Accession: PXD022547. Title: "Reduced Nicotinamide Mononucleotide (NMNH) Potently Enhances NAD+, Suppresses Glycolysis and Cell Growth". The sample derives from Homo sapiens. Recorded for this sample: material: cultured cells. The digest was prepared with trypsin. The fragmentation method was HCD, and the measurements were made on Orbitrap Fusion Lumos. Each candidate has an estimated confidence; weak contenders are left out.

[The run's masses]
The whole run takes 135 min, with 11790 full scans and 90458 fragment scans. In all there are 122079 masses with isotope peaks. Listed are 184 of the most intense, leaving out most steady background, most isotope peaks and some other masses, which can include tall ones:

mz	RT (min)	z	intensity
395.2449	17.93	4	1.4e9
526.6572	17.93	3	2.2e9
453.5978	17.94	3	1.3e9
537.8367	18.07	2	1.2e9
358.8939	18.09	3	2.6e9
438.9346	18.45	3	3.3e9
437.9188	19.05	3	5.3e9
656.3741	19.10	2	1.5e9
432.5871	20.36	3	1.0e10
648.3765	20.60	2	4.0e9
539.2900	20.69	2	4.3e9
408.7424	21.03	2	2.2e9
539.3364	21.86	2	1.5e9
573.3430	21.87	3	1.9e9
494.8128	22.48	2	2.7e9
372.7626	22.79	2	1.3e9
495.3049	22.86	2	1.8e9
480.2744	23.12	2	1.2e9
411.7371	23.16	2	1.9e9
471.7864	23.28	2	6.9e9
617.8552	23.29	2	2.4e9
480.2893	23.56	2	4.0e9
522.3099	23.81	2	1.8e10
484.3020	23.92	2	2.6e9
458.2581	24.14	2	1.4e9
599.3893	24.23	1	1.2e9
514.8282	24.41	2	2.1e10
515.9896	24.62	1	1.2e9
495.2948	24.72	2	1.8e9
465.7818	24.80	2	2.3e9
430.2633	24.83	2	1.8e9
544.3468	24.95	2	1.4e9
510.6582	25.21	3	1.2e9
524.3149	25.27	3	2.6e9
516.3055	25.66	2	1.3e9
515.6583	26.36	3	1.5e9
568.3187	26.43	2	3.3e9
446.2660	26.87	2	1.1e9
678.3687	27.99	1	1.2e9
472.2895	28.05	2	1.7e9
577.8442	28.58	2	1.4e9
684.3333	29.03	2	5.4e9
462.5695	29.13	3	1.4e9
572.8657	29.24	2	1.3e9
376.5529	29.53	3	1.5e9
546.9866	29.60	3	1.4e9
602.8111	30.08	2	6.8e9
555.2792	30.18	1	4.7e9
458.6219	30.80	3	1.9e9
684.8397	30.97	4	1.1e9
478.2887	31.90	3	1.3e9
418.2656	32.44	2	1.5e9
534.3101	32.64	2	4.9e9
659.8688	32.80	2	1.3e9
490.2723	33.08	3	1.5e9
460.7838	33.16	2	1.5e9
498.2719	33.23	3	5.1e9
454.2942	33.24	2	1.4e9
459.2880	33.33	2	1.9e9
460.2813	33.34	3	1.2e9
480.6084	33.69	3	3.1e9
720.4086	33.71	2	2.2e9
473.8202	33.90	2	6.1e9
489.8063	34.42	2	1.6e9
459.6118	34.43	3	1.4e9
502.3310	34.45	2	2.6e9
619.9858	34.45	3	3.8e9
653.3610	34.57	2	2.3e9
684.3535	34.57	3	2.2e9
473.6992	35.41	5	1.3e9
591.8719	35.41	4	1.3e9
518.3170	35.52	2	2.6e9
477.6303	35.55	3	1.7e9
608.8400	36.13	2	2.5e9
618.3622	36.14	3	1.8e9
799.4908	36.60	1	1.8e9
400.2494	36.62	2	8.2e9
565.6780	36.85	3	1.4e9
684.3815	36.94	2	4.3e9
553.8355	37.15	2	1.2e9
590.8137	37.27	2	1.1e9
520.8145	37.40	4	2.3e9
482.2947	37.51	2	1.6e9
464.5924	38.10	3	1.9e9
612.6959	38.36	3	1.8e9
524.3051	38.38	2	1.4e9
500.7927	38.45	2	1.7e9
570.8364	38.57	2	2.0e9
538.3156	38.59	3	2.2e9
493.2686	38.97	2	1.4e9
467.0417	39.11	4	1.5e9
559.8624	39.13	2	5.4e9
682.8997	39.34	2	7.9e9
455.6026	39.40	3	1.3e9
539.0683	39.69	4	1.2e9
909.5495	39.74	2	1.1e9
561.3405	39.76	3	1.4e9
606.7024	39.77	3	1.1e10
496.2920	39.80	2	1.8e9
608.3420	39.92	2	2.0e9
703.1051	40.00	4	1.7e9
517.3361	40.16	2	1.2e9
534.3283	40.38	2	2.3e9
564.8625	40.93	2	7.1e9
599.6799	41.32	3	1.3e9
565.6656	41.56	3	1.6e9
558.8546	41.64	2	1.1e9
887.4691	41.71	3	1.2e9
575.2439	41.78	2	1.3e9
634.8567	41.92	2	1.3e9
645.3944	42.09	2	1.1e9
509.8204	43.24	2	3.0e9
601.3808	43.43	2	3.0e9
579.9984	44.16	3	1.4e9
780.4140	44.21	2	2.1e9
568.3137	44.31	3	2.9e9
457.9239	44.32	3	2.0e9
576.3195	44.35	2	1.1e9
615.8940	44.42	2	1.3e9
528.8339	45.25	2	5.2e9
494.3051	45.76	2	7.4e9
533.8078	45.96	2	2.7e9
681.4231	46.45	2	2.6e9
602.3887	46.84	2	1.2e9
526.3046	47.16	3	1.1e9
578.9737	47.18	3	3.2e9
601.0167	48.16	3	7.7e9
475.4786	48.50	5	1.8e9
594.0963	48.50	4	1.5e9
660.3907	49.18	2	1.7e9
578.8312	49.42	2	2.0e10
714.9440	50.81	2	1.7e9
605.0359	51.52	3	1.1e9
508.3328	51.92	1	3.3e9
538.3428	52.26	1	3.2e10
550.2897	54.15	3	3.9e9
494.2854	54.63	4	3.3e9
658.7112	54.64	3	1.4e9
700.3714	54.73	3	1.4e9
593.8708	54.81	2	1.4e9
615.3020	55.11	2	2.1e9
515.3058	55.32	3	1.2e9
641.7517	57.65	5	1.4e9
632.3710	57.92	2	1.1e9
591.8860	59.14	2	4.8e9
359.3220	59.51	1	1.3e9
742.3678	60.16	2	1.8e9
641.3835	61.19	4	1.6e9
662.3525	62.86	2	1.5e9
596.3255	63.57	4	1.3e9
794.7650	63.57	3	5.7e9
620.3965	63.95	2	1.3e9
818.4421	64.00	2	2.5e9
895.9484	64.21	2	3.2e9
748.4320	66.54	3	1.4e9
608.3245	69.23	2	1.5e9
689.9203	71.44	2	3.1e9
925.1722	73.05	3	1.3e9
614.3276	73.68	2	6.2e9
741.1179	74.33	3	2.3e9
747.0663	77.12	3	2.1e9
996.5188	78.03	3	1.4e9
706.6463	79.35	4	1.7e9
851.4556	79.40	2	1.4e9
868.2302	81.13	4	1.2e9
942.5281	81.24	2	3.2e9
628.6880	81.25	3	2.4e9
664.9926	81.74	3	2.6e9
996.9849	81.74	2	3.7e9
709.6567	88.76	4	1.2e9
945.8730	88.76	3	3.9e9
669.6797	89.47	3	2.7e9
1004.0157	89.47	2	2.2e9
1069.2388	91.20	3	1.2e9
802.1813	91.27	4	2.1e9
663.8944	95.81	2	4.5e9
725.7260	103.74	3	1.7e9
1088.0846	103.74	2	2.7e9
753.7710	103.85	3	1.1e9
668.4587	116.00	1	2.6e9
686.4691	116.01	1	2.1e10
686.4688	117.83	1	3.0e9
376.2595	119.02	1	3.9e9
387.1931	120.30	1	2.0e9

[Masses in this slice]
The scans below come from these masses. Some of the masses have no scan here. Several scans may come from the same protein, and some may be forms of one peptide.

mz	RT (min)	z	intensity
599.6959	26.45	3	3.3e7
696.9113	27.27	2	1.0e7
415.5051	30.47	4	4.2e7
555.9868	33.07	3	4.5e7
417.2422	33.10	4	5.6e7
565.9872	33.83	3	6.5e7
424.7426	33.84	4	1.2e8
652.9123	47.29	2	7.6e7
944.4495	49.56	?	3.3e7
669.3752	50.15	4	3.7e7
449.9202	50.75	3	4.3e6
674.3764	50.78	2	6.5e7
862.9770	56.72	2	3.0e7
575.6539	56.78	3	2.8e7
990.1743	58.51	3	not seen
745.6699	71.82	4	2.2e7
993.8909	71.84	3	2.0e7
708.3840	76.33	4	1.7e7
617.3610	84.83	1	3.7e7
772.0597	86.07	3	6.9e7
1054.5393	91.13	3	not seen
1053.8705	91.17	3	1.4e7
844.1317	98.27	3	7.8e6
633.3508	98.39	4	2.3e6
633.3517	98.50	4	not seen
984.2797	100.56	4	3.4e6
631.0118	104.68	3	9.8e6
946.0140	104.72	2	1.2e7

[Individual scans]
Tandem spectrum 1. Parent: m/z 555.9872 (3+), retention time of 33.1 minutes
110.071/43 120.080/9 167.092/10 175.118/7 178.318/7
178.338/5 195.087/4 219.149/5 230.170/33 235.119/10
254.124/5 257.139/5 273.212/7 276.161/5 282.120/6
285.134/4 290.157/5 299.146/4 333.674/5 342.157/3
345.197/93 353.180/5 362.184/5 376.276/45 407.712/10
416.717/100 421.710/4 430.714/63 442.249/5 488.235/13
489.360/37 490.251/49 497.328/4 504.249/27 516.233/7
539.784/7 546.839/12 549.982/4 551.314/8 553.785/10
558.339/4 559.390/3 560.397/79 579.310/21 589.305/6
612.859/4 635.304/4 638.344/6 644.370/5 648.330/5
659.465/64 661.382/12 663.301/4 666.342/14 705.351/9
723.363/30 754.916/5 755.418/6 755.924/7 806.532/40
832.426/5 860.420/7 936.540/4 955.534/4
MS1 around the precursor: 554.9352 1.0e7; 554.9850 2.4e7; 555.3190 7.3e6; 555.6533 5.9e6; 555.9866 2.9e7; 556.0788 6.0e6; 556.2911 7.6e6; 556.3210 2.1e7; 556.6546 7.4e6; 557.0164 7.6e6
Peak identities: 110.07 immonium H; 120.08 immonium F; 167.09 internal GH-CO; 195.09 internal GH; 230.17 cleaved tag; 235.12 internal PH; 257.14 internal HF-CO; 282.12 internal HSG; 285.13 internal HF; 290.16 b3++; 333.67 b4++; 342.16 internal GHF; 345.20 b1; 353.18 b5-H2O++; 362.18 b5++; 376.28 y1; 421.71 b6-H2O++; 430.71 b6++; 442.25 b2; 489.36 y2; 504.25 b7++; 516.23 internal PHSGH; 549.98 precursor-H2O+++; 551.31 a3; 553.79 b8++; 560.40 y3; 579.31 b3; 589.31 b9++; 612.86 y9++; 638.34 a4; 648.33 b4-H2O; 659.47 y4; 661.38 y10++; 663.30 internal PHSGHF; 666.34 b4; 705.35 b5-H2O; 723.36 b5; 806.53 y5; 832.43 a6; 860.42 b6
Top hit: [+229.1629]-DPHSGHFVALK[+229.1629], probability 0.99
From: Cyclin-dependent kinase 4 (CDK4, P11802)

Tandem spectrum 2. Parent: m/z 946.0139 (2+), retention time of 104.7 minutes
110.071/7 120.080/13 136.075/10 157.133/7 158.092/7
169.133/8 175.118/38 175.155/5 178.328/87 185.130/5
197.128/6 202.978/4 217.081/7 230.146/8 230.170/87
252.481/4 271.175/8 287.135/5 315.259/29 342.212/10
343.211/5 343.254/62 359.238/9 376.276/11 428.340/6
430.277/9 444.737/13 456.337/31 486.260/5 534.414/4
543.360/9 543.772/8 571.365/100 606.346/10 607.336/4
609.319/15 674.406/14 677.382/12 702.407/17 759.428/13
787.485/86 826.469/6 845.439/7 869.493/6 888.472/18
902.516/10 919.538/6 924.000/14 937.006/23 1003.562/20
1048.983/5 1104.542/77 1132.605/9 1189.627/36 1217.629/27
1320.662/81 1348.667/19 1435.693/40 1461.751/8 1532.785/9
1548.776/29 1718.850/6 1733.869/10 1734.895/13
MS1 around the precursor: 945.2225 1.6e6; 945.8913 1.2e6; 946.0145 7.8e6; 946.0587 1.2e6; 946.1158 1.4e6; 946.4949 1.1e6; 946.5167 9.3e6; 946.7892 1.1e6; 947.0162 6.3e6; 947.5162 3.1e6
Peak identities: 157.13 internal LA-CO; 158.09 y1-NH3; 175.12 y1; 185.13 internal LA; 217.08 internal TD; 230.17 cleaved tag; 271.18 y2-NH3; 315.26 a1; 342.21 y3-NH3; 343.25 b1; 359.24 y3; 428.34 a2; 430.28 y4; 456.34 b2; 543.36 y5; 571.37 b3; 674.41 y6; 702.41 b4; 759.43 b5; 787.49 y7; 888.47 b6; 902.52 y8; 937.01 precursor-H2O++; 1003.56 y9; 1104.54 b8; 1132.61 y10; 1189.63 y11; 1217.63 b9; 1320.66 y12; 1348.67 b10; 1435.69 y13; 1461.75 b11; 1532.79 b12; 1548.78 y14
Top hit: [+229.1629]-LLDMGETDLMLAALR, probability 0.99
From: Protein unc-45 homolog A (UNC45A, Q9H3U1)

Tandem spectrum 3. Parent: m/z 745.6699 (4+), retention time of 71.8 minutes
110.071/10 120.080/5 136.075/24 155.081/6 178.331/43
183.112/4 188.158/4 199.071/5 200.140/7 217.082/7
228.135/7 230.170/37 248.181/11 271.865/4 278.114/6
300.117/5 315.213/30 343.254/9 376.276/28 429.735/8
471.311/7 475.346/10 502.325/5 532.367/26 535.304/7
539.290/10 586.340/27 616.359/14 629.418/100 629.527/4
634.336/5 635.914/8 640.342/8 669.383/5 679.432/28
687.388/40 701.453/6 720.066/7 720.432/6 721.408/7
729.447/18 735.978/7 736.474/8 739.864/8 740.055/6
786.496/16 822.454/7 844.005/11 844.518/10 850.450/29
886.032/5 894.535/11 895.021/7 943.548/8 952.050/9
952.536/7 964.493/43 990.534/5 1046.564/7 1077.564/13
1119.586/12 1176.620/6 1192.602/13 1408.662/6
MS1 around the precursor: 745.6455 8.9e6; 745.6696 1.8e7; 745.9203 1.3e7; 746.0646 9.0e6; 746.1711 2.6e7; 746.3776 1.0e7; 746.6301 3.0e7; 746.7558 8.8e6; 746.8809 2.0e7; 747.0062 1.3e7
Peak identities: 136.08 immonium Y; 155.08 internal PG; 199.07 internal DT-H2O; 200.14 internal NL-CO; 217.08 internal DT; 228.14 internal NL; 230.17 cleaved tag; 278.11 internal YN; 315.21 y4++; 343.25 b1; 376.28 y1; 471.31 b2; 475.35 y2; 532.37 y3; 586.34 b3; 616.36 internal SK[+229.1629]GN; 629.42 y4; 635.91 y8++; 669.38 b4-H2O; 679.43 y9++; 687.39 b4; 735.98 y10++; 736.47 y10++ isotope; 786.50 y11++; 822.45 a5; 844.01 y12++; 850.45 b5; 894.54 y13++; 952.05 y14++; 964.49 b6; 1119.59 b16++; 1192.60 b8
Top hit: [+229.1629]-LQDTYNLDTDTISK[+229.1629]GNLPGVK[+229.1629], probability 0.99
From: Prolyl 4-hydroxylase subunit alpha-1 (P4HA1, P13674)

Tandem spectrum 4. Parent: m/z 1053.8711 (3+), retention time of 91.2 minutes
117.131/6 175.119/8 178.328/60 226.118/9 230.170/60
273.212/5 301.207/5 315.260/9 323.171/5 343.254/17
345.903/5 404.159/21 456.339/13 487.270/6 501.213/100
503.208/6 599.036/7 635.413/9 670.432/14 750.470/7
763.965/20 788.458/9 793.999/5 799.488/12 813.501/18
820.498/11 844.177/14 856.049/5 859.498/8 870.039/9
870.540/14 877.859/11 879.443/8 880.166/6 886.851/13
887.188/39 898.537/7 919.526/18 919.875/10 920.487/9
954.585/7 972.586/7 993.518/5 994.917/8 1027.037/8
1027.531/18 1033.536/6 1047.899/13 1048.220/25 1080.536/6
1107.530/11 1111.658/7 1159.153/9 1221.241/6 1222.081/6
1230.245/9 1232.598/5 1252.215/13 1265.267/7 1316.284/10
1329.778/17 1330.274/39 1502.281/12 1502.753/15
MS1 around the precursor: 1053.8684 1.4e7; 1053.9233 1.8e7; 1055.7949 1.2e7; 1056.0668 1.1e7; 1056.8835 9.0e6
Peak identities: 175.12 y1; 230.17 cleaved tag; 273.21 a1; 301.21 b1; 487.27 b3; 788.46 y8; 859.50 y9; 879.44 b7; 954.59 y10-H2O; 972.59 y10; 1027.04 y17++; 1027.53 y17++ isotope; 1107.53 b9; 1222.08 b19++
Top hit: [+229.1629]-AGEGTYALDSESC[+57.0215]MEK[+229.1629]LAALSASLAR, probability 0.90
From: Pescadillo homolog (PES1, O00541)

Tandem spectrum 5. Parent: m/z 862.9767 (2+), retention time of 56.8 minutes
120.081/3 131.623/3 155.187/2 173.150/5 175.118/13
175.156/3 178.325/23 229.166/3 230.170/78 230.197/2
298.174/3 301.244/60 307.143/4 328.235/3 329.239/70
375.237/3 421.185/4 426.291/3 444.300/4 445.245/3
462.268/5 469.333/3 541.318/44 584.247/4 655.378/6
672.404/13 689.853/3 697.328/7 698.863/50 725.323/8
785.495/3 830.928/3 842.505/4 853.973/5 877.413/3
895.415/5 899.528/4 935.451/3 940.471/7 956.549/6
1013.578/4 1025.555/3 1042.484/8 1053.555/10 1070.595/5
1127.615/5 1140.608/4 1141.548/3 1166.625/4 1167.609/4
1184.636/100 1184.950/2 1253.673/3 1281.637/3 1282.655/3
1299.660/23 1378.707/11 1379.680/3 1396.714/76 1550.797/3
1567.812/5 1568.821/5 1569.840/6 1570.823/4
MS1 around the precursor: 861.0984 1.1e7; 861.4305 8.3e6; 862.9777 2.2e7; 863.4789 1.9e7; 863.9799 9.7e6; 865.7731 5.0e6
Peak identities: 175.12 y1; 230.17 cleaved tag; 298.17 internal PIS; 301.24 a1; 329.24 b1; 375.24 y3; 426.29 b2; 445.25 y4-NH3; 462.27 y4; 541.32 b3; 655.38 y6-NH3; 672.40 y6; 689.85 y16-H2O++; 698.86 y16++; 785.50 y7; 842.51 y8; 853.97 precursor-H2O++; 899.53 y9; 940.47 b10; 956.55 y10; 1013.58 y11; 1025.56 a11; 1053.56 b11; 1070.60 y12; 1127.62 y13; 1166.63 y14-H2O; 1167.61 y14-NH3; 1184.64 y14; 1281.64 y15-H2O; 1282.66 y15-NH3; 1299.66 y15; 1378.71 y16-H2O; 1379.68 y16-NH3; 1396.71 y16
Top hit: [+229.1629]-VPN[+0.9840]GGGGGGGLPISTVR, probability 0.99
From: Cyclin-dependent kinase 4 (CDK4, P11802)

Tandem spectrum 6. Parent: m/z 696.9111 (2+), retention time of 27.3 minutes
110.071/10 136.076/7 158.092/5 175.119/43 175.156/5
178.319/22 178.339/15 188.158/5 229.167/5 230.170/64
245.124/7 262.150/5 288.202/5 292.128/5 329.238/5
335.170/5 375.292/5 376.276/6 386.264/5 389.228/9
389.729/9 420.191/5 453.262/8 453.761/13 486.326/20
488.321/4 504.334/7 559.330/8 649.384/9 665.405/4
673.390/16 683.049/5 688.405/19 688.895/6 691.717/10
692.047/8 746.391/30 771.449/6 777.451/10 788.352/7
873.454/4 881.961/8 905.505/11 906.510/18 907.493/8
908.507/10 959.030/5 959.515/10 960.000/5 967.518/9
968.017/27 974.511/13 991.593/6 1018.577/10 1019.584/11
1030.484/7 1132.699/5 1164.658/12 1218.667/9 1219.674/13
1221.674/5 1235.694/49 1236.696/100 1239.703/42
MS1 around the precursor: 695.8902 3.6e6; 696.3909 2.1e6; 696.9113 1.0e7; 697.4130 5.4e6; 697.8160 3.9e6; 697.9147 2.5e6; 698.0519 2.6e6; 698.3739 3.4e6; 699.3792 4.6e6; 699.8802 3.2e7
Peak identities: 136.08 immonium Y; 158.09 y1-NH3; 175.12 y1; 230.17 cleaved tag; 245.12 y2-NH3; 262.15 y2; 389.23 b4++; 389.73 b4++ isotope; 420.19 internal QYQ; 453.26 b5++; 486.33 b2; 488.32 y4; 649.38 b3; 688.41 precursor-NH3++; 777.45 b4; 905.51 b5; 907.49 y7; 1018.58 b6; 1019.58 b6 isotope
Top hit: K[+229.1629]QYQQIISR, probability 0.70 / [+229.1629]-KQYQQIISR, probability 0.10
Positional isomers that this scan does not fully resolve.
From: RelA-associated inhibitor (PPP1R13L, Q8WUF5), if the peptide is right

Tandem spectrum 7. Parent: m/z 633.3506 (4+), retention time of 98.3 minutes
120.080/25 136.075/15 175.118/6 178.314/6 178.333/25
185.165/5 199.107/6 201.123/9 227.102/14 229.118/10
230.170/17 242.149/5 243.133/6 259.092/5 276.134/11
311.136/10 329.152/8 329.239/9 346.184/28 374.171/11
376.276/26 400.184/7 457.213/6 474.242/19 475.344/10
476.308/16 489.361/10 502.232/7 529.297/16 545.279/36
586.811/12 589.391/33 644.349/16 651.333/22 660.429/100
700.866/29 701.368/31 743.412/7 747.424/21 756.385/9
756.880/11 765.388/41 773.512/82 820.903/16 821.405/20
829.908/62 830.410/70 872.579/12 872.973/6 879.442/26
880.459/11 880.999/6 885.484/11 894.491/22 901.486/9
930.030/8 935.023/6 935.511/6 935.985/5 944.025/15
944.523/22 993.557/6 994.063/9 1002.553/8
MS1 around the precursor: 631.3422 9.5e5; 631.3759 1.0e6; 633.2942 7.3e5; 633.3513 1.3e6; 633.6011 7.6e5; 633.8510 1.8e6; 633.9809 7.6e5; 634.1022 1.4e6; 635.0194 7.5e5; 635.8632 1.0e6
Peak identities: 120.08 immonium F; 175.12 y1; 201.12 internal TV; 229.12 internal VE; 230.17 cleaved tag; 259.09 internal EE; 329.24 b1; 346.18 y4; 457.21 y5-NH3; 474.24 y5; 476.31 b2; 529.30 y11++; 545.28 y6; 586.81 y12++; 589.39 b3; 644.35 y7; 651.33 y13++; 660.43 b4; 700.87 y14++; 701.37 y14++ isotope; 743.41 y8; 756.39 y15-H2O++; 756.88 y15-NH3++; 765.39 y15++; 773.51 b5; 820.90 y16-H2O++; 821.41 y16-H2O++ isotope; 829.91 y16++; 830.41 y16++ isotope; 872.58 b6; 879.44 y17++; 885.48 b14-H2O++; 894.49 b14++; 901.49 y10; 935.02 b15-H2O++; 935.51 b15-NH3++; 935.99 y18++; 944.03 b15++; 944.52 b15++ isotope; 993.56 b16++; 994.06 b16++ isotope
Top hit: [+229.1629]-VFLALVEEVEDRGTVVAQGGGR, probability 0.99
From: Protein unc-45 homolog A (UNC45A, Q9H3U1)

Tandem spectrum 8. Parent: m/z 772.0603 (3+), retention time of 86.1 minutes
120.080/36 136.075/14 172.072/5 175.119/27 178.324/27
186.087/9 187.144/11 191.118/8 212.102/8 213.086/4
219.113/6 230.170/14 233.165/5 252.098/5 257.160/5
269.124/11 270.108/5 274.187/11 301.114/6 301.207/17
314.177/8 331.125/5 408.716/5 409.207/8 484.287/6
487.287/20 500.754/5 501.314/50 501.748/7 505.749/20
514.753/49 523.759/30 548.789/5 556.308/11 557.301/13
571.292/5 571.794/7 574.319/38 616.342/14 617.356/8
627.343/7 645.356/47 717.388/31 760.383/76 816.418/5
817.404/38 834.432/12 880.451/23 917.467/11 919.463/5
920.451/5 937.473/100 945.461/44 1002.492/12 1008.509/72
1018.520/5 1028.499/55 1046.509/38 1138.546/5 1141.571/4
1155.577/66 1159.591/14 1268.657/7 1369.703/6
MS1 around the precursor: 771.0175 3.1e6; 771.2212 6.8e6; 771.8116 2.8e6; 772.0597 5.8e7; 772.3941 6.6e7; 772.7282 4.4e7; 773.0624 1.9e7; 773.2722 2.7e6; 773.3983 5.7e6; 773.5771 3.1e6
Peak identities: -
Top hit: unassigned

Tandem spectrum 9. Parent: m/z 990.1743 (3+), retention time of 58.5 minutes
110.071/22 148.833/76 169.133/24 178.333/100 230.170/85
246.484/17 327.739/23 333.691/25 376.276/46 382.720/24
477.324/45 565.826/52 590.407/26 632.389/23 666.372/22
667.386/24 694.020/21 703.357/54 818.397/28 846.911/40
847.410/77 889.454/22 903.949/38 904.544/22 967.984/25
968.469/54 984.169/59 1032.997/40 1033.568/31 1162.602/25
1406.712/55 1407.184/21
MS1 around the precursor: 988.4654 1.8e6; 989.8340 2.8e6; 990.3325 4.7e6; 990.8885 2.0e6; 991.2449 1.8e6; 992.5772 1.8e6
Peak identities: 230.17 cleaved tag; 376.28 y1; 477.32 y2; 565.83 b6++; 590.41 y3; 703.36 b8++; 818.40 b10++; 846.91 b11++; 847.41 b11++ isotope; 904.54 y6; 967.98 b13++; 984.17 precursor-NH3+++; 1033.57 y7; 1162.60 y8
Top hit: [+229.1629]-AIEK[+229.1629]DDC[+57.0215]DETGIEEANELTK[+229.1629] selected as M+1, probability 0.99
From: Adenylate cyclase type 9 (ADCY9, O60503)

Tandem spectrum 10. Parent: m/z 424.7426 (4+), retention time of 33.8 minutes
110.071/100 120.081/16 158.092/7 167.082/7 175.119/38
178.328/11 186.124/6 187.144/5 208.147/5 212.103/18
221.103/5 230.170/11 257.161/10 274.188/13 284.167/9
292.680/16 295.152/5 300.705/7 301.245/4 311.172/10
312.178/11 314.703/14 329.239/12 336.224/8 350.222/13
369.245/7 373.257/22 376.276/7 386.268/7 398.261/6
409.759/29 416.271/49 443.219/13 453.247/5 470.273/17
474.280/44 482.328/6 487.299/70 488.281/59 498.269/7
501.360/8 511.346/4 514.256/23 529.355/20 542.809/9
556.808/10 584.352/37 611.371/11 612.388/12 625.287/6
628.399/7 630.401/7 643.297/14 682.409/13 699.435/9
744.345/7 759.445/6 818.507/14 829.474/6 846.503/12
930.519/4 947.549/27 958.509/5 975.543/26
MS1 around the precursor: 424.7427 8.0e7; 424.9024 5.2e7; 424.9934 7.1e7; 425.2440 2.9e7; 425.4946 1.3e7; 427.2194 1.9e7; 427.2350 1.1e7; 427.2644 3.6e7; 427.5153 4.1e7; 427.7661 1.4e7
Peak identities: 110.07 immonium H; 120.08 immonium F; 158.09 y1-NH3; 175.12 y1; 212.10 internal PN; 230.17 cleaved tag; 257.16 y2-NH3; 274.19 y2; 284.17 y5-NH3++; 292.68 y5++; 311.17 internal PNV; 314.70 b3++; 350.22 b4++; 373.26 y3; 386.27 b1; 470.27 y4-NH3; 482.33 b2-NH3; 487.30 y4; 488.28 b6++; 556.81 b7++; 584.35 y5; 611.37 b3-NH3; 628.40 b3; 682.41 b4-NH3; 699.44 b4; 818.51 a5; 829.47 b5-NH3; 846.50 b5; 947.55 a6; 975.54 b6
Top hit: [+229.1629]-RLEAFEHPNVVR, probability 0.99
From: Cyclin-dependent kinase 4 (CDK4, P11802)
Probably mixed in: [+229.1629]-VSITEAMHR, charge 3, m/z 424.90; its peaks: 312.18 y2; 416.27 b2; 443.22 y3; 514.26 y4; 529.36 b3; 630.40 b4; 643.30 y5; 744.35 y6; 759.45 b5

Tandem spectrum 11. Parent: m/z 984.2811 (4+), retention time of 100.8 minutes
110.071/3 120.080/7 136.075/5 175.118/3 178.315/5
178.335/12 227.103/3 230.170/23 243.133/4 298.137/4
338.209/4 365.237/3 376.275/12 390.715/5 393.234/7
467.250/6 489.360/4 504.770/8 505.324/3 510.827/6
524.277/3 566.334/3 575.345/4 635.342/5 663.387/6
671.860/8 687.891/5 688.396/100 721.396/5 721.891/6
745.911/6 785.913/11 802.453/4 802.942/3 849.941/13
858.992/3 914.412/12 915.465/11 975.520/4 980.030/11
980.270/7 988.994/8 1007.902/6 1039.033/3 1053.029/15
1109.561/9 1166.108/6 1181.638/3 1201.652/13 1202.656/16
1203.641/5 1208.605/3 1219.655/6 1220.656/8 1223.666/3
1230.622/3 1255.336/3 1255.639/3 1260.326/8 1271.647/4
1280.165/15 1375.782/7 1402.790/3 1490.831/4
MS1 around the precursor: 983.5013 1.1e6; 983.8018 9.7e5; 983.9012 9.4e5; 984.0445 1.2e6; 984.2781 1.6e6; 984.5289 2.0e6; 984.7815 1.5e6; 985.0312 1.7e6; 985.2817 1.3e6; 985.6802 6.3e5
Peak identities: 120.08 immonium F; 136.08 immonium Y; 227.10 internal PE; 230.17 cleaved tag; 365.24 a1; 376.28 y1; 393.23 b1; 505.32 y2; 510.83 y5++; 524.28 b2; 566.33 y6-H2O++; 575.35 y6++; 663.39 y4; 671.86 b8++; 688.40 y8++; 721.40 b9++; 721.89 b9++ isotope; 745.91 y9++; 785.91 b10++; 802.45 y10++; 849.94 b11++; 858.99 y11++; 914.41 b6; 915.47 b12++; 980.03 precursor-NH3++++; 988.99 b13++; 1053.03 b14++; 1109.56 b15++; 1166.11 b16++; 1271.65 b18-NH3++; 1280.17 b18++; 1375.78 y8; 1490.83 y9
Top hit: [+229.1629]-YMSSTDAK[+229.1629]VEQMFQILLDPEEK[+229.1629]GTEK[+229.1629], probability 0.99
From: Protein unc-45 homolog A (UNC45A, Q9H3U1)

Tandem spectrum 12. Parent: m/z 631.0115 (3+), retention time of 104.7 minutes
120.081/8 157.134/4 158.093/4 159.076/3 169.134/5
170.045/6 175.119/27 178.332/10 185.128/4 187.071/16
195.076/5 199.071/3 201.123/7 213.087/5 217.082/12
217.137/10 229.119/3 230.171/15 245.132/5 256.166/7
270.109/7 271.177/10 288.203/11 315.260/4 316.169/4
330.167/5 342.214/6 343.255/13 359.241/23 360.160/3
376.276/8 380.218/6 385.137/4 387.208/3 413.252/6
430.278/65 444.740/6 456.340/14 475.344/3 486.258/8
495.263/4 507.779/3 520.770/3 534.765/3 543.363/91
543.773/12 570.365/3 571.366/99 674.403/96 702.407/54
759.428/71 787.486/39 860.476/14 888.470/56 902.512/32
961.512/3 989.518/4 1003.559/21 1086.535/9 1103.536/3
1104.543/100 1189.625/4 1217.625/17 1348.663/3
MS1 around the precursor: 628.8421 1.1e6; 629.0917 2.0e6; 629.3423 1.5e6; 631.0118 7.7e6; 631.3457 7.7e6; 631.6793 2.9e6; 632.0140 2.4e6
Same neutral mass as scan 2, in a different charge state and at about the same time. Recurring here: that scan's y3, y4, y5, y6, y7, y8, y9 and y11.
Peak identities: 157.13 internal LA-CO; 158.09 y1-NH3; 159.08 internal GE-CO; 175.12 y1; 185.13 internal LA; 187.07 internal GE; 199.07 internal TD-H2O; 201.12 internal LD-CO; 217.08 internal TD; 217.14 internal LM-CO; 229.12 internal LD; 230.17 cleaved tag; 245.13 internal LM; 256.17 internal LAA; 271.18 y2-NH3; 288.20 y2; 315.26 a1; 316.17 internal MLA; 330.17 internal TDL; 342.21 y3-NH3; 343.26 b1; 359.24 y3; 360.16 internal LDM; 387.21 internal MLAA; 413.25 y4-NH3; 430.28 y4; 456.34 b2; 543.36 y5; 571.37 b3; 674.40 y6; 702.41 b4; 759.43 b5; 787.49 y7; 860.48 a6; 888.47 b6; 902.51 y8; 989.52 b7; 1003.56 y9; 1086.54 b8-H2O; 1104.54 b8; 1189.63 y11; 1217.63 b9; 1348.66 b10
Top hit: [+229.1629]-LLDMGETDLMLAALR, probability 0.99
From: Protein unc-45 homolog A (UNC45A, Q9H3U1)

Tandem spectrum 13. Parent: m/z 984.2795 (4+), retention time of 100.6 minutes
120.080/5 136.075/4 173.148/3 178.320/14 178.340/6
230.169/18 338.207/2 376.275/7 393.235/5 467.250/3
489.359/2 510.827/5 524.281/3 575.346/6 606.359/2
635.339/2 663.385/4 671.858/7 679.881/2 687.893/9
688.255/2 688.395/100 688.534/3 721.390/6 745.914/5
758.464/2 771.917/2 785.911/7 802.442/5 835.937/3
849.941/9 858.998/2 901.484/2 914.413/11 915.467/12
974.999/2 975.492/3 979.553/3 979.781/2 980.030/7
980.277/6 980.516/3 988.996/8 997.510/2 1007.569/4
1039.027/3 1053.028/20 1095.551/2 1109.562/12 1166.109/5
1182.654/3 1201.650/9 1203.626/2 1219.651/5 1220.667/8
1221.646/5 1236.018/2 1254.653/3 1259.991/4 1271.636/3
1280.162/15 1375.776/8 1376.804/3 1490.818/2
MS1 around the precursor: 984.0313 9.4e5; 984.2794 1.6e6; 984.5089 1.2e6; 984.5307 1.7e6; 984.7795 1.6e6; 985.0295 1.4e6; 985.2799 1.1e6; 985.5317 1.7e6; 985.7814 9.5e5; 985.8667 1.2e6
Same precursor as scan 11 and at about the same time. Shared peaks include scan 11's y5++, y6++, y8, y8++, y9, y9++, y10++ and y11++.
Peak identities: 120.08 immonium F; 136.08 immonium Y; 230.17 cleaved tag; 376.28 y1; 393.24 b1; 510.83 y5++; 524.28 b2; 575.35 y6++; 606.36 y3; 663.39 y4; 671.86 b8++; 679.88 y8-NH3++; 688.40 y8++; 721.39 b9++; 745.91 y9++; 785.91 b10++; 802.44 y10++; 849.94 b11++; 859.00 y11++; 914.41 b6; 915.47 b12++; 979.55 y13++; 979.78 precursor-H2O++++; 980.03 precursor-NH3++++; 980.28 precursor-NH3++++ isotope; 989.00 b13++; 1007.57 y20+++; 1053.03 b14++; 1109.56 b15++; 1166.11 b16++; 1182.65 y16++; 1271.64 b18-NH3++; 1280.16 b18++; 1375.78 y8; 1490.82 y9
Top hit: [+229.1629]-YMSSTDAK[+229.1629]VEQMFQILLDPEEK[+229.1629]GTEK[+229.1629], probability 0.99
From: Protein unc-45 homolog A (UNC45A, Q9H3U1)

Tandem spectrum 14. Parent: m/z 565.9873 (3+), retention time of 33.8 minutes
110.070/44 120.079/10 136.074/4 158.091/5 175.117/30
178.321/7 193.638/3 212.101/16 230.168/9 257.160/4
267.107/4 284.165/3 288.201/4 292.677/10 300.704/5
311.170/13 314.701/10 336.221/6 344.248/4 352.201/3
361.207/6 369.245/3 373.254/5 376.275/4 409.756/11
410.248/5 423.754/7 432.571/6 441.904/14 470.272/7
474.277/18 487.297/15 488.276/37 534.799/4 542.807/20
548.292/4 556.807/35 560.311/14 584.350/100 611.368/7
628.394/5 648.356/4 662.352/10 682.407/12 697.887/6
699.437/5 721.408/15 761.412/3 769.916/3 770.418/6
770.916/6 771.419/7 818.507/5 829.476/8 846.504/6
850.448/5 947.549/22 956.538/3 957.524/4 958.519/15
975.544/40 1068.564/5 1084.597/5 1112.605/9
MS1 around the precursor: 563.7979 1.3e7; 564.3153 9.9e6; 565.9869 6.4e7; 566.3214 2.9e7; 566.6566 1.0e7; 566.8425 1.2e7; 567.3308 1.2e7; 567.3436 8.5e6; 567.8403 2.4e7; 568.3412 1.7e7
The same neutral mass as scan 10, in a different charge state and at about the same time. Shared peaks include scan 10's b6, b6++, b7++, y1, y3, y4, y5 and y5++.
Peak identities: 110.07 immonium H; 120.08 immonium F; 158.09 y1-NH3; 175.12 y1; 193.64 b1++; 212.10 internal PN; 230.17 cleaved tag; 257.16 y2-NH3; 267.11 internal EH; 284.17 y5-NH3++; 292.68 y5++; 311.17 internal PNV; 314.70 b3++; 361.21 y6++; 373.25 y3; 423.75 b5++; 470.27 y4-NH3; 487.30 y4; 488.28 b6++; 548.29 b7-NH3++; 556.81 b7++; 560.31 precursor-NH3+++; 584.35 y5; 611.37 b3-NH3; 628.39 b3; 662.35 b9++; 682.41 b4-NH3; 699.44 b4; 721.41 y6; 761.41 b11++; 818.51 a5; 829.48 b5-NH3; 846.50 b5; 850.45 y7; 947.55 a6; 957.52 b6-H2O; 958.52 b6-NH3; 975.54 b6; 1068.56 y9; 1112.61 b7
Top hit: [+229.1629]-RLEAFEHPNVVR, probability 0.99
From: Cyclin-dependent kinase 4 (CDK4, P11802)

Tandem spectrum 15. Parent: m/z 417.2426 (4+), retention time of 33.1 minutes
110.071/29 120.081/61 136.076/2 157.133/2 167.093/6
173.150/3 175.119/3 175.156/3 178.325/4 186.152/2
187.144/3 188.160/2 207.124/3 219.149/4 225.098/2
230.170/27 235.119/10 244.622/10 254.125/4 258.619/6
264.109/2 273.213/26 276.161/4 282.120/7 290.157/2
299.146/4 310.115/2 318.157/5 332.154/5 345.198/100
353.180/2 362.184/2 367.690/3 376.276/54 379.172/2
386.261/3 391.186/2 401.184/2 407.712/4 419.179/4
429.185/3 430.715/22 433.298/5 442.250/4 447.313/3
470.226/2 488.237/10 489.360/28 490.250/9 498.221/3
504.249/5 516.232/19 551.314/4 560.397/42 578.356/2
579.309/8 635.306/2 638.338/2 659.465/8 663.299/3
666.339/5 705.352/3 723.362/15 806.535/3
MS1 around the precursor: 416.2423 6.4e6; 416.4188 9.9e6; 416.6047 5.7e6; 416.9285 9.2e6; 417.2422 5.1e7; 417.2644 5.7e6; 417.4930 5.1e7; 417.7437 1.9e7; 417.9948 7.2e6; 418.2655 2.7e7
The same neutral mass as scan 1, in a different charge state and at about the same time. The peaks in common include that scan's b5++, b6++, b7++, y1, y2, y3, y4 and y5.
Peak identities: 110.07 immonium H; 120.08 immonium F; 207.12 internal PH-CO; 225.10 internal HS; 230.17 cleaved tag; 235.12 internal PH; 264.11 internal HSG-H2O; 282.12 internal HSG; 290.16 b3++; 345.20 b1; 353.18 b5-H2O++; 362.18 b5++; 376.28 y1; 379.17 internal PHSG; 419.18 internal HSGH; 429.19 internal SGHF; 430.72 b6++; 442.25 b2; 489.36 y2; 504.25 b7++; 516.23 internal PHSGH; 551.31 a3; 560.40 y3; 579.31 b3; 659.47 y4; 663.30 internal PHSGHF; 666.34 b4; 705.35 b5-H2O; 723.36 b5; 806.54 y5
Top hit: [+229.1629]-DPHSGHFVALK[+229.1629], probability 0.99
From: Cyclin-dependent kinase 4 (CDK4, P11802)

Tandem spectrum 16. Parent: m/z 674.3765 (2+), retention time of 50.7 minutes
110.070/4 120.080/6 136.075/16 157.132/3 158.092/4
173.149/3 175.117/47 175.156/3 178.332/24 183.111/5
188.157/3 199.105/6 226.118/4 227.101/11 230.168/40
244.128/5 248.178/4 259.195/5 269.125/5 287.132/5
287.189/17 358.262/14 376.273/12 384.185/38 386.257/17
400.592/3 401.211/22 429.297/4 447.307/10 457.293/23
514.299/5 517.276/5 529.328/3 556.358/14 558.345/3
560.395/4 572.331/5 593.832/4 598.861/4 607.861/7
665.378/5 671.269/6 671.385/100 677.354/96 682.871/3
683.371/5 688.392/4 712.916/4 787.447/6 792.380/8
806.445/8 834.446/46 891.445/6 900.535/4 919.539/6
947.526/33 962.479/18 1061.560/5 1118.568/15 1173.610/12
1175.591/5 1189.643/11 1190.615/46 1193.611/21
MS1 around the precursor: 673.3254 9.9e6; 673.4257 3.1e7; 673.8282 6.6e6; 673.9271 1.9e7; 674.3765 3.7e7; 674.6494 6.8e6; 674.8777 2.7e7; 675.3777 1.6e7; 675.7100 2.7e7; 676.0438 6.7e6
Peak identities: 136.08 immonium Y; 158.09 y1-NH3; 175.12 y1; 199.11 internal PE-CO; 227.10 internal PE; 230.17 cleaved tag; 259.20 a1; 287.13 y2-NH3; 287.19 b1; 358.26 a2; 384.19 y3-NH3; 386.26 b2; 401.21 y3; 429.30 a3; 457.29 b3; 514.30 y4; 556.36 b4; 671.39 b5; 677.35 y5; 792.38 y6; 834.45 b6; 891.45 y7; 919.54 a7; 947.53 b7; 962.48 y8; 1061.56 y9; 1173.61 b9
Top hit: [+229.1629]-GVAVDYLPER, probability 0.99
From: Prolyl 4-hydroxylase subunit alpha-1 (P4HA1, P13674)

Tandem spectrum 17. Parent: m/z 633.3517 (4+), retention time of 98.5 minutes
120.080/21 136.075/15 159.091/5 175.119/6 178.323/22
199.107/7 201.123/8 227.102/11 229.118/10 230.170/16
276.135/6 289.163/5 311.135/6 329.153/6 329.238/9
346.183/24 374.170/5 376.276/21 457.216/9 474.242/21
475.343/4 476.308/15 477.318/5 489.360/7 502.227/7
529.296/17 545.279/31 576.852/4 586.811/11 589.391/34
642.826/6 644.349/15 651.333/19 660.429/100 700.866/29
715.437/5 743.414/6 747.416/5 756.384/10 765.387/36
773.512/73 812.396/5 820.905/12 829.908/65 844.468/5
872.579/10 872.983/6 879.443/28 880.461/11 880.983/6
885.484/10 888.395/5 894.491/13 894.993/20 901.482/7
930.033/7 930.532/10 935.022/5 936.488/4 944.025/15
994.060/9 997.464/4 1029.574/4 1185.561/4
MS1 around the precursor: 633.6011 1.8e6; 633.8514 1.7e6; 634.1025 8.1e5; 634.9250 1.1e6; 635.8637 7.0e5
The same precursor as scan 7 and at about the same time. Shared peaks include scan 7's y10, y11++, y12++, y13++, y14++, y15++, y16++ and y17++.
Peak identities: 120.08 immonium F; 175.12 y1; 201.12 internal TV; 229.12 internal VE; 230.17 cleaved tag; 289.16 y3; 329.15 y4-NH3; 329.24 b1; 346.18 y4; 457.22 y5-NH3; 474.24 y5; 476.31 b2; 529.30 y11++; 545.28 y6; 586.81 y12++; 589.39 b3; 644.35 y7; 651.33 y13++; 660.43 b4; 700.87 y14++; 743.41 y8; 756.38 y15-H2O++; 765.39 y15++; 773.51 b5; 820.91 y16-H2O++; 829.91 y16++; 844.47 y9; 872.58 b6; 879.44 y17++; 885.48 b14-H2O++; 894.49 b14++; 894.99 b14++ isotope; 901.48 y10; 935.02 b15-H2O++; 944.03 b15++
Top hit: [+229.1629]-VFLALVEEVEDRGTVVAQGGGR, probability 0.99
From: Protein unc-45 homolog A (UNC45A, Q9H3U1)

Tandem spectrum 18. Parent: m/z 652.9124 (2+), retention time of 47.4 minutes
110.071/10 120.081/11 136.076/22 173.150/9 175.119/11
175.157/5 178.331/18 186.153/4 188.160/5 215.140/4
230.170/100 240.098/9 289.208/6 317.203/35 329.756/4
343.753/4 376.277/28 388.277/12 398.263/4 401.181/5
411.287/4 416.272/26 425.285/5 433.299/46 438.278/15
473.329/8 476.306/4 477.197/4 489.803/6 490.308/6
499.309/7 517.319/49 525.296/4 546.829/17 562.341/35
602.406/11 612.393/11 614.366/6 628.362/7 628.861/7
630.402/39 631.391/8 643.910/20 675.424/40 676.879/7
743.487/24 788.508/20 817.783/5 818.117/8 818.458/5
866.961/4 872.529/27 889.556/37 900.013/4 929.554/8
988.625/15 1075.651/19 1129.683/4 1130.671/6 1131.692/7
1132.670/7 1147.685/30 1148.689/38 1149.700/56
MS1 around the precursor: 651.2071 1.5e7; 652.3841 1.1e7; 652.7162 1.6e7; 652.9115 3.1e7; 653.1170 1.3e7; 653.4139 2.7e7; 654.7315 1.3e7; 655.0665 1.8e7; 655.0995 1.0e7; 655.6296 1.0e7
Peak identities: 230.17 cleaved tag; 289.21 a1; 317.20 b1; 376.28 y1; 499.31 b3-H2O; 517.32 b3; 562.34 y3; 602.41 a4; 612.39 b4-H2O; 630.40 b4; 643.91 precursor-H2O++; 675.42 y4; 743.49 b5; 788.51 y5; 929.55 b7; 988.63 y7
Top hit: [+229.1629]-SSLLLGEK[+229.1629], probability 0.65 / [+229.1629]-SSLLGLEK[+229.1629], probability 0.10
The peaks leave doubt about the order of one residue pair.

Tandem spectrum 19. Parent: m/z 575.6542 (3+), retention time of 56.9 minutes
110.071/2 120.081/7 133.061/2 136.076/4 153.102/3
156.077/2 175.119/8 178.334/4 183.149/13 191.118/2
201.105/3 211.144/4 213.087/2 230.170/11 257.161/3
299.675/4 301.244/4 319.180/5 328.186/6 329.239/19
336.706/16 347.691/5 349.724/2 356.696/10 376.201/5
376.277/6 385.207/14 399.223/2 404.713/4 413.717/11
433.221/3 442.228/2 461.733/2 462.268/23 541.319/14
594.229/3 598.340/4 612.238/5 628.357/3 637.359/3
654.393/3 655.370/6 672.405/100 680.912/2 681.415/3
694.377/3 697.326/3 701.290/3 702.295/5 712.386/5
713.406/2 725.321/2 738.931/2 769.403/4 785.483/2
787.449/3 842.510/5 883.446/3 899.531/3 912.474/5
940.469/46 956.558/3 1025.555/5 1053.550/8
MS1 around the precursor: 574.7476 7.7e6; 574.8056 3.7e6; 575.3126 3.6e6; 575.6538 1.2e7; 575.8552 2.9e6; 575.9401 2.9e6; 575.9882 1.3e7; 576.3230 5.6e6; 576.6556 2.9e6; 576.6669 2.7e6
The same neutral mass as scan 5, at another charge and at about the same time. Recurring here: scan 5's b11, y1, y4, y6, y7, y8, y9 and y10.
Peak identities: 175.12 y1; 183.15 internal LP-CO; 211.14 internal LP; 213.09 internal PN[+0.9840]; 230.17 cleaved tag; 257.16 y2-NH3; 301.24 a1; 329.24 b1; 336.71 y6++; 399.22 internal PIST; 462.27 y4; 541.32 b3; 598.34 b4; 654.39 y6-H2O; 672.41 y6; 694.38 b6-H2O; 712.39 b6; 769.40 b7; 785.48 y7; 842.51 y8; 883.45 b9; 899.53 y9; 912.47 a10; 940.47 b10; 956.56 y10; 1025.56 a11; 1053.55 b11
Top hit: [+229.1629]-VPN[+0.9840]GGGGGGGLPISTVR, probability 0.98
From: Cyclin-dependent kinase 4 (CDK4, P11802)

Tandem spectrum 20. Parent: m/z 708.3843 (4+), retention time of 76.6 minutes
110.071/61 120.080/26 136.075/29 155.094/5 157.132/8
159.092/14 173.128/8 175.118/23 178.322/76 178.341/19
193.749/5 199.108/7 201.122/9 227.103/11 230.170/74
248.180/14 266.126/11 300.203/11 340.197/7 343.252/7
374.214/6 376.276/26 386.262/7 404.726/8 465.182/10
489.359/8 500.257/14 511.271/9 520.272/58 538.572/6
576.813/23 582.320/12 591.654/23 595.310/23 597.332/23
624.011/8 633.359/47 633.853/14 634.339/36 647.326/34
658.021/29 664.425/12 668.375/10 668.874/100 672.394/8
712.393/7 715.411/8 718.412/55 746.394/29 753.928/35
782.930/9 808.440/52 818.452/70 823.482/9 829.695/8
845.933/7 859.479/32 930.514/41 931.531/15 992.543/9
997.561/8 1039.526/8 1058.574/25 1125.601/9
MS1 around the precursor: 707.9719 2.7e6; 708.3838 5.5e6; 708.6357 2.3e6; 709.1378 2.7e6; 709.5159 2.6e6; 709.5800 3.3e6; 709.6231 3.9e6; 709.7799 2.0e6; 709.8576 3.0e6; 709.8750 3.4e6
Peak identities: 110.07 immonium H; 120.08 immonium F; 175.12 y1; 199.11 internal PE-CO; 227.10 internal PE; 230.17 cleaved tag; 266.13 internal HQ; 500.26 y6; 511.27 b8-H2O++; 520.27 b8++; 576.81 b9++; 591.65 b15+++; 633.36 b10++; 634.34 b16+++; 647.33 y7; 658.02 b17+++; 668.87 b11++; 718.41 b12++; 746.39 y8; 753.93 b13++; 818.45 b14++; 859.48 y9; 930.51 y10; 1039.53 b8; 1058.57 y11
Top hit: [+229.1629]-GRPGPETDLLAVAEHQALVFGGGPGR, probability 0.99
From: BLOC-1-related complex subunit 6 (BORCS6, Q96GS4)

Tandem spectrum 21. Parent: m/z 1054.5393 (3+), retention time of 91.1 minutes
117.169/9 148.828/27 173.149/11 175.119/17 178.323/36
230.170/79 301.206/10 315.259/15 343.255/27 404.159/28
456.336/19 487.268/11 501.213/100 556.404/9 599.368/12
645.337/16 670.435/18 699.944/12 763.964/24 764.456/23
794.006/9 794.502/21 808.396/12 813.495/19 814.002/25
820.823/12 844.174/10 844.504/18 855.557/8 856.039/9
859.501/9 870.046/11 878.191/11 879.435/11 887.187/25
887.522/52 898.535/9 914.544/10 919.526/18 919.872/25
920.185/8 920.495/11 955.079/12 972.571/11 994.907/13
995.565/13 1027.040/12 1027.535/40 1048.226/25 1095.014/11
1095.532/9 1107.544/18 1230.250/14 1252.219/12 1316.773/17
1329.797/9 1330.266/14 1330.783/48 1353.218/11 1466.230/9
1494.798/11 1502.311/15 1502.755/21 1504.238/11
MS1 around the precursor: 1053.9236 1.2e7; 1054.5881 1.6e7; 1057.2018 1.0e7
Peak identities: 175.12 y1; 230.17 cleaved tag; 301.21 b1; 487.27 b3; 645.34 b5; 808.40 b6; 859.50 y9; 879.44 b7; 972.57 y10; 1027.04 y17++; 1027.54 y17++ isotope; 1107.54 b9
Top hit: [+229.1629]-AGEGTYALDSESC[+57.0215]MEK[+229.1629]LAALSASLAR selected as M+2, probability 0.90
From: Pescadillo homolog (PES1, O00541)

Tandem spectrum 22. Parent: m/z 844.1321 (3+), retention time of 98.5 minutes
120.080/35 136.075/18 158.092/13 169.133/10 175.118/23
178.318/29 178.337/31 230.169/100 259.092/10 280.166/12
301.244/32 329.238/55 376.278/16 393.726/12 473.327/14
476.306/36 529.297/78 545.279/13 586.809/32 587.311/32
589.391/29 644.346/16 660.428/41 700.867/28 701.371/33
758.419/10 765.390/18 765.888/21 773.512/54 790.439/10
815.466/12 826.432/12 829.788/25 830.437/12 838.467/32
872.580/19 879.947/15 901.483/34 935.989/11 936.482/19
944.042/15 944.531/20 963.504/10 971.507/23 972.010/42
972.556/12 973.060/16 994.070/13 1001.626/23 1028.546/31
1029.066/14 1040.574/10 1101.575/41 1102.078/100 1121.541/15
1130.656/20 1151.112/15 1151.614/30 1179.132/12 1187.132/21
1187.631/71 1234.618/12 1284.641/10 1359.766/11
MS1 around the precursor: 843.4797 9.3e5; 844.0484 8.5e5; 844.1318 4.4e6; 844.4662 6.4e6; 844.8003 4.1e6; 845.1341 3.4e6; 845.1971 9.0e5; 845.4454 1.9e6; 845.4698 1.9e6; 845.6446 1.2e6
The same neutral mass as scan 7, in a different charge state and at about the same time. The peaks in common include scan 7's y6, y7, y10, y11++, y12++, y14++, y15++ and y18++.
Peak identities: 120.08 immonium F; 158.09 y1-NH3; 175.12 y1; 230.17 cleaved tag; 259.09 internal EE; 301.24 a1; 329.24 b1; 476.31 b2; 529.30 y11++; 545.28 y6; 586.81 y12++; 587.31 y12++ isotope; 589.39 b3; 644.35 y7; 660.43 b4; 700.87 y14++; 701.37 y14++ isotope; 765.39 y15++; 765.89 y15++ isotope; 773.51 b5; 815.47 b12++; 838.47 precursor-NH3+++; 872.58 b6; 901.48 y10; 935.99 y18++; 971.51 y19++; 972.01 y19++ isotope; 1001.63 b7; 1029.07 b17++; 1040.57 y11-NH3; 1101.58 y21++; 1102.08 y21++ isotope; 1130.66 b8; 1284.64 y13-NH3
Top hit: [+229.1629]-VFLALVEEVEDRGTVVAQGGGR, probability 0.99
From: Protein unc-45 homolog A (UNC45A, Q9H3U1)

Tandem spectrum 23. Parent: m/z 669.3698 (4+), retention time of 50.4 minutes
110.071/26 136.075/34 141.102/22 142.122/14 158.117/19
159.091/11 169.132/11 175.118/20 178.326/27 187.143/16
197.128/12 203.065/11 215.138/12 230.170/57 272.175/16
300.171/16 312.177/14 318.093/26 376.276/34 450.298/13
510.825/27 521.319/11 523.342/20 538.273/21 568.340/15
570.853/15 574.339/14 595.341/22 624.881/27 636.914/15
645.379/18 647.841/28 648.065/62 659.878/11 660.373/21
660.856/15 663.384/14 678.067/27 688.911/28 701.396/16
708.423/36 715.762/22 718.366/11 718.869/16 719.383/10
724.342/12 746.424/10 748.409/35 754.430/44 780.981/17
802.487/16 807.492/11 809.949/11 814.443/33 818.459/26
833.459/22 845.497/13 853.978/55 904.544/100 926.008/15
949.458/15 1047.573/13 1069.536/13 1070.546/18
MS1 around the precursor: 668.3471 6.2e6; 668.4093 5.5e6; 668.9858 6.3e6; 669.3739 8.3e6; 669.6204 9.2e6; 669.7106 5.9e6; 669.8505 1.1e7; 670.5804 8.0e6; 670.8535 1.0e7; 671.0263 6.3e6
Peak identities: 110.07 immonium H; 187.14 a2; 197.13 b2-H2O; 215.14 b2; 230.17 cleaved tag; 376.28 y1; 523.34 y2; 574.34 internal TK[+229.1629]D; 645.38 internal ATK[+229.1629]D; 701.40 y11++; 708.42 y4; 807.49 y5; 814.44 y13++; 904.54 y6
Top hit: LTSTATK[+229.1629]DPEGFVGHPVNAFK[+229.1629], probability 0.90
From: Prolyl 4-hydroxylase subunit alpha-1 (P4HA1, P13674)

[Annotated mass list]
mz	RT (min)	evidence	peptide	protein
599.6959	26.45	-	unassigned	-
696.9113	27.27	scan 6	K[+229.1629]QYQQIISR (uncertain)	PPP1R13L, if the peptide is right
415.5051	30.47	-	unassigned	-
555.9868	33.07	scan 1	[+229.1629]-DPHSGHFVALK[+229.1629]	CDK4
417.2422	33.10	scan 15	[+229.1629]-DPHSGHFVALK[+229.1629]	CDK4
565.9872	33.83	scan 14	[+229.1629]-RLEAFEHPNVVR	CDK4
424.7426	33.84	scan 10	[+229.1629]-RLEAFEHPNVVR	CDK4
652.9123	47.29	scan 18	[+229.1629]-SSLLLGEK[+229.1629] (uncertain)	-
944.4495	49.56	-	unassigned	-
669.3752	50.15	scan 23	LTSTATK[+229.1629]DPEGFVGHPVNAFK[+229.1629]	P4HA1
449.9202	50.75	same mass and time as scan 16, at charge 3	[+229.1629]-GVAVDYLPER	P4HA1
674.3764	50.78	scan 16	[+229.1629]-GVAVDYLPER	P4HA1
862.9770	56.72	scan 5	[+229.1629]-VPN[+0.9840]GGGGGGGLPISTVR	CDK4
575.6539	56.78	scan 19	[+229.1629]-VPN[+0.9840]GGGGGGGLPISTVR	CDK4
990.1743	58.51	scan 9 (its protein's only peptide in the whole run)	[+229.1629]-AIEK[+229.1629]DDC[+57.0215]DETGIEEANELTK[+229.1629] selected as M+1	ADCY9 (rests on one peptide)
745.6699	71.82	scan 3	[+229.1629]-LQDTYNLDTDTISK[+229.1629]GNLPGVK[+229.1629]	P4HA1
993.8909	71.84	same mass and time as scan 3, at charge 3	[+229.1629]-LQDTYNLDTDTISK[+229.1629]GNLPGVK[+229.1629]	P4HA1
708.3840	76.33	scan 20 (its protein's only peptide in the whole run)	[+229.1629]-GRPGPETDLLAVAEHQALVFGGGPGR	BORCS6 (rests on one peptide)
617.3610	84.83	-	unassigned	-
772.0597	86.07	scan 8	unassigned	-
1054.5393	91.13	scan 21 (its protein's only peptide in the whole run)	[+229.1629]-AGEGTYALDSESC[+57.0215]MEK[+229.1629]LAALSASLAR selected as M+2	PES1 (rests on one peptide)
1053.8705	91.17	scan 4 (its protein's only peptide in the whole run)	[+229.1629]-AGEGTYALDSESC[+57.0215]MEK[+229.1629]LAALSASLAR	PES1 (rests on one peptide)
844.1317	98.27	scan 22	[+229.1629]-VFLALVEEVEDRGTVVAQGGGR	UNC45A
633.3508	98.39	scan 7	[+229.1629]-VFLALVEEVEDRGTVVAQGGGR	UNC45A
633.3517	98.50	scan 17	[+229.1629]-VFLALVEEVEDRGTVVAQGGGR	UNC45A
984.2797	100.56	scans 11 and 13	[+229.1629]-YMSSTDAK[+229.1629]VEQMFQILLDPEEK[+229.1629]GTEK[+229.1629]	UNC45A
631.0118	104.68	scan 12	[+229.1629]-LLDMGETDLMLAALR	UNC45A
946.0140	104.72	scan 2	[+229.1629]-LLDMGETDLMLAALR	UNC45A

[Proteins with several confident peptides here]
- Scans 1, 5, 10, 14, 15 and 19: 3 peptides of Cyclin-dependent kinase 4 (CDK4, P11802). These scans cover residues 25-35, 39-55 and 62-73 of its 303 residues.
- Scans 2, 7, 11, 12, 13, 17 and 22: 3 peptides of Protein unc-45 homolog A (UNC45A, Q9H3U1). These scans cover residues 145-170, 203-217 and 670-691 of its 944 residues.
- Scans 3, 16 and 23: 3 peptides of Prolyl 4-hydroxylase subunit alpha-1 (P4HA1, P13674). These scans cover residues 66-86, 137-157 and 277-286 of its 534 residues.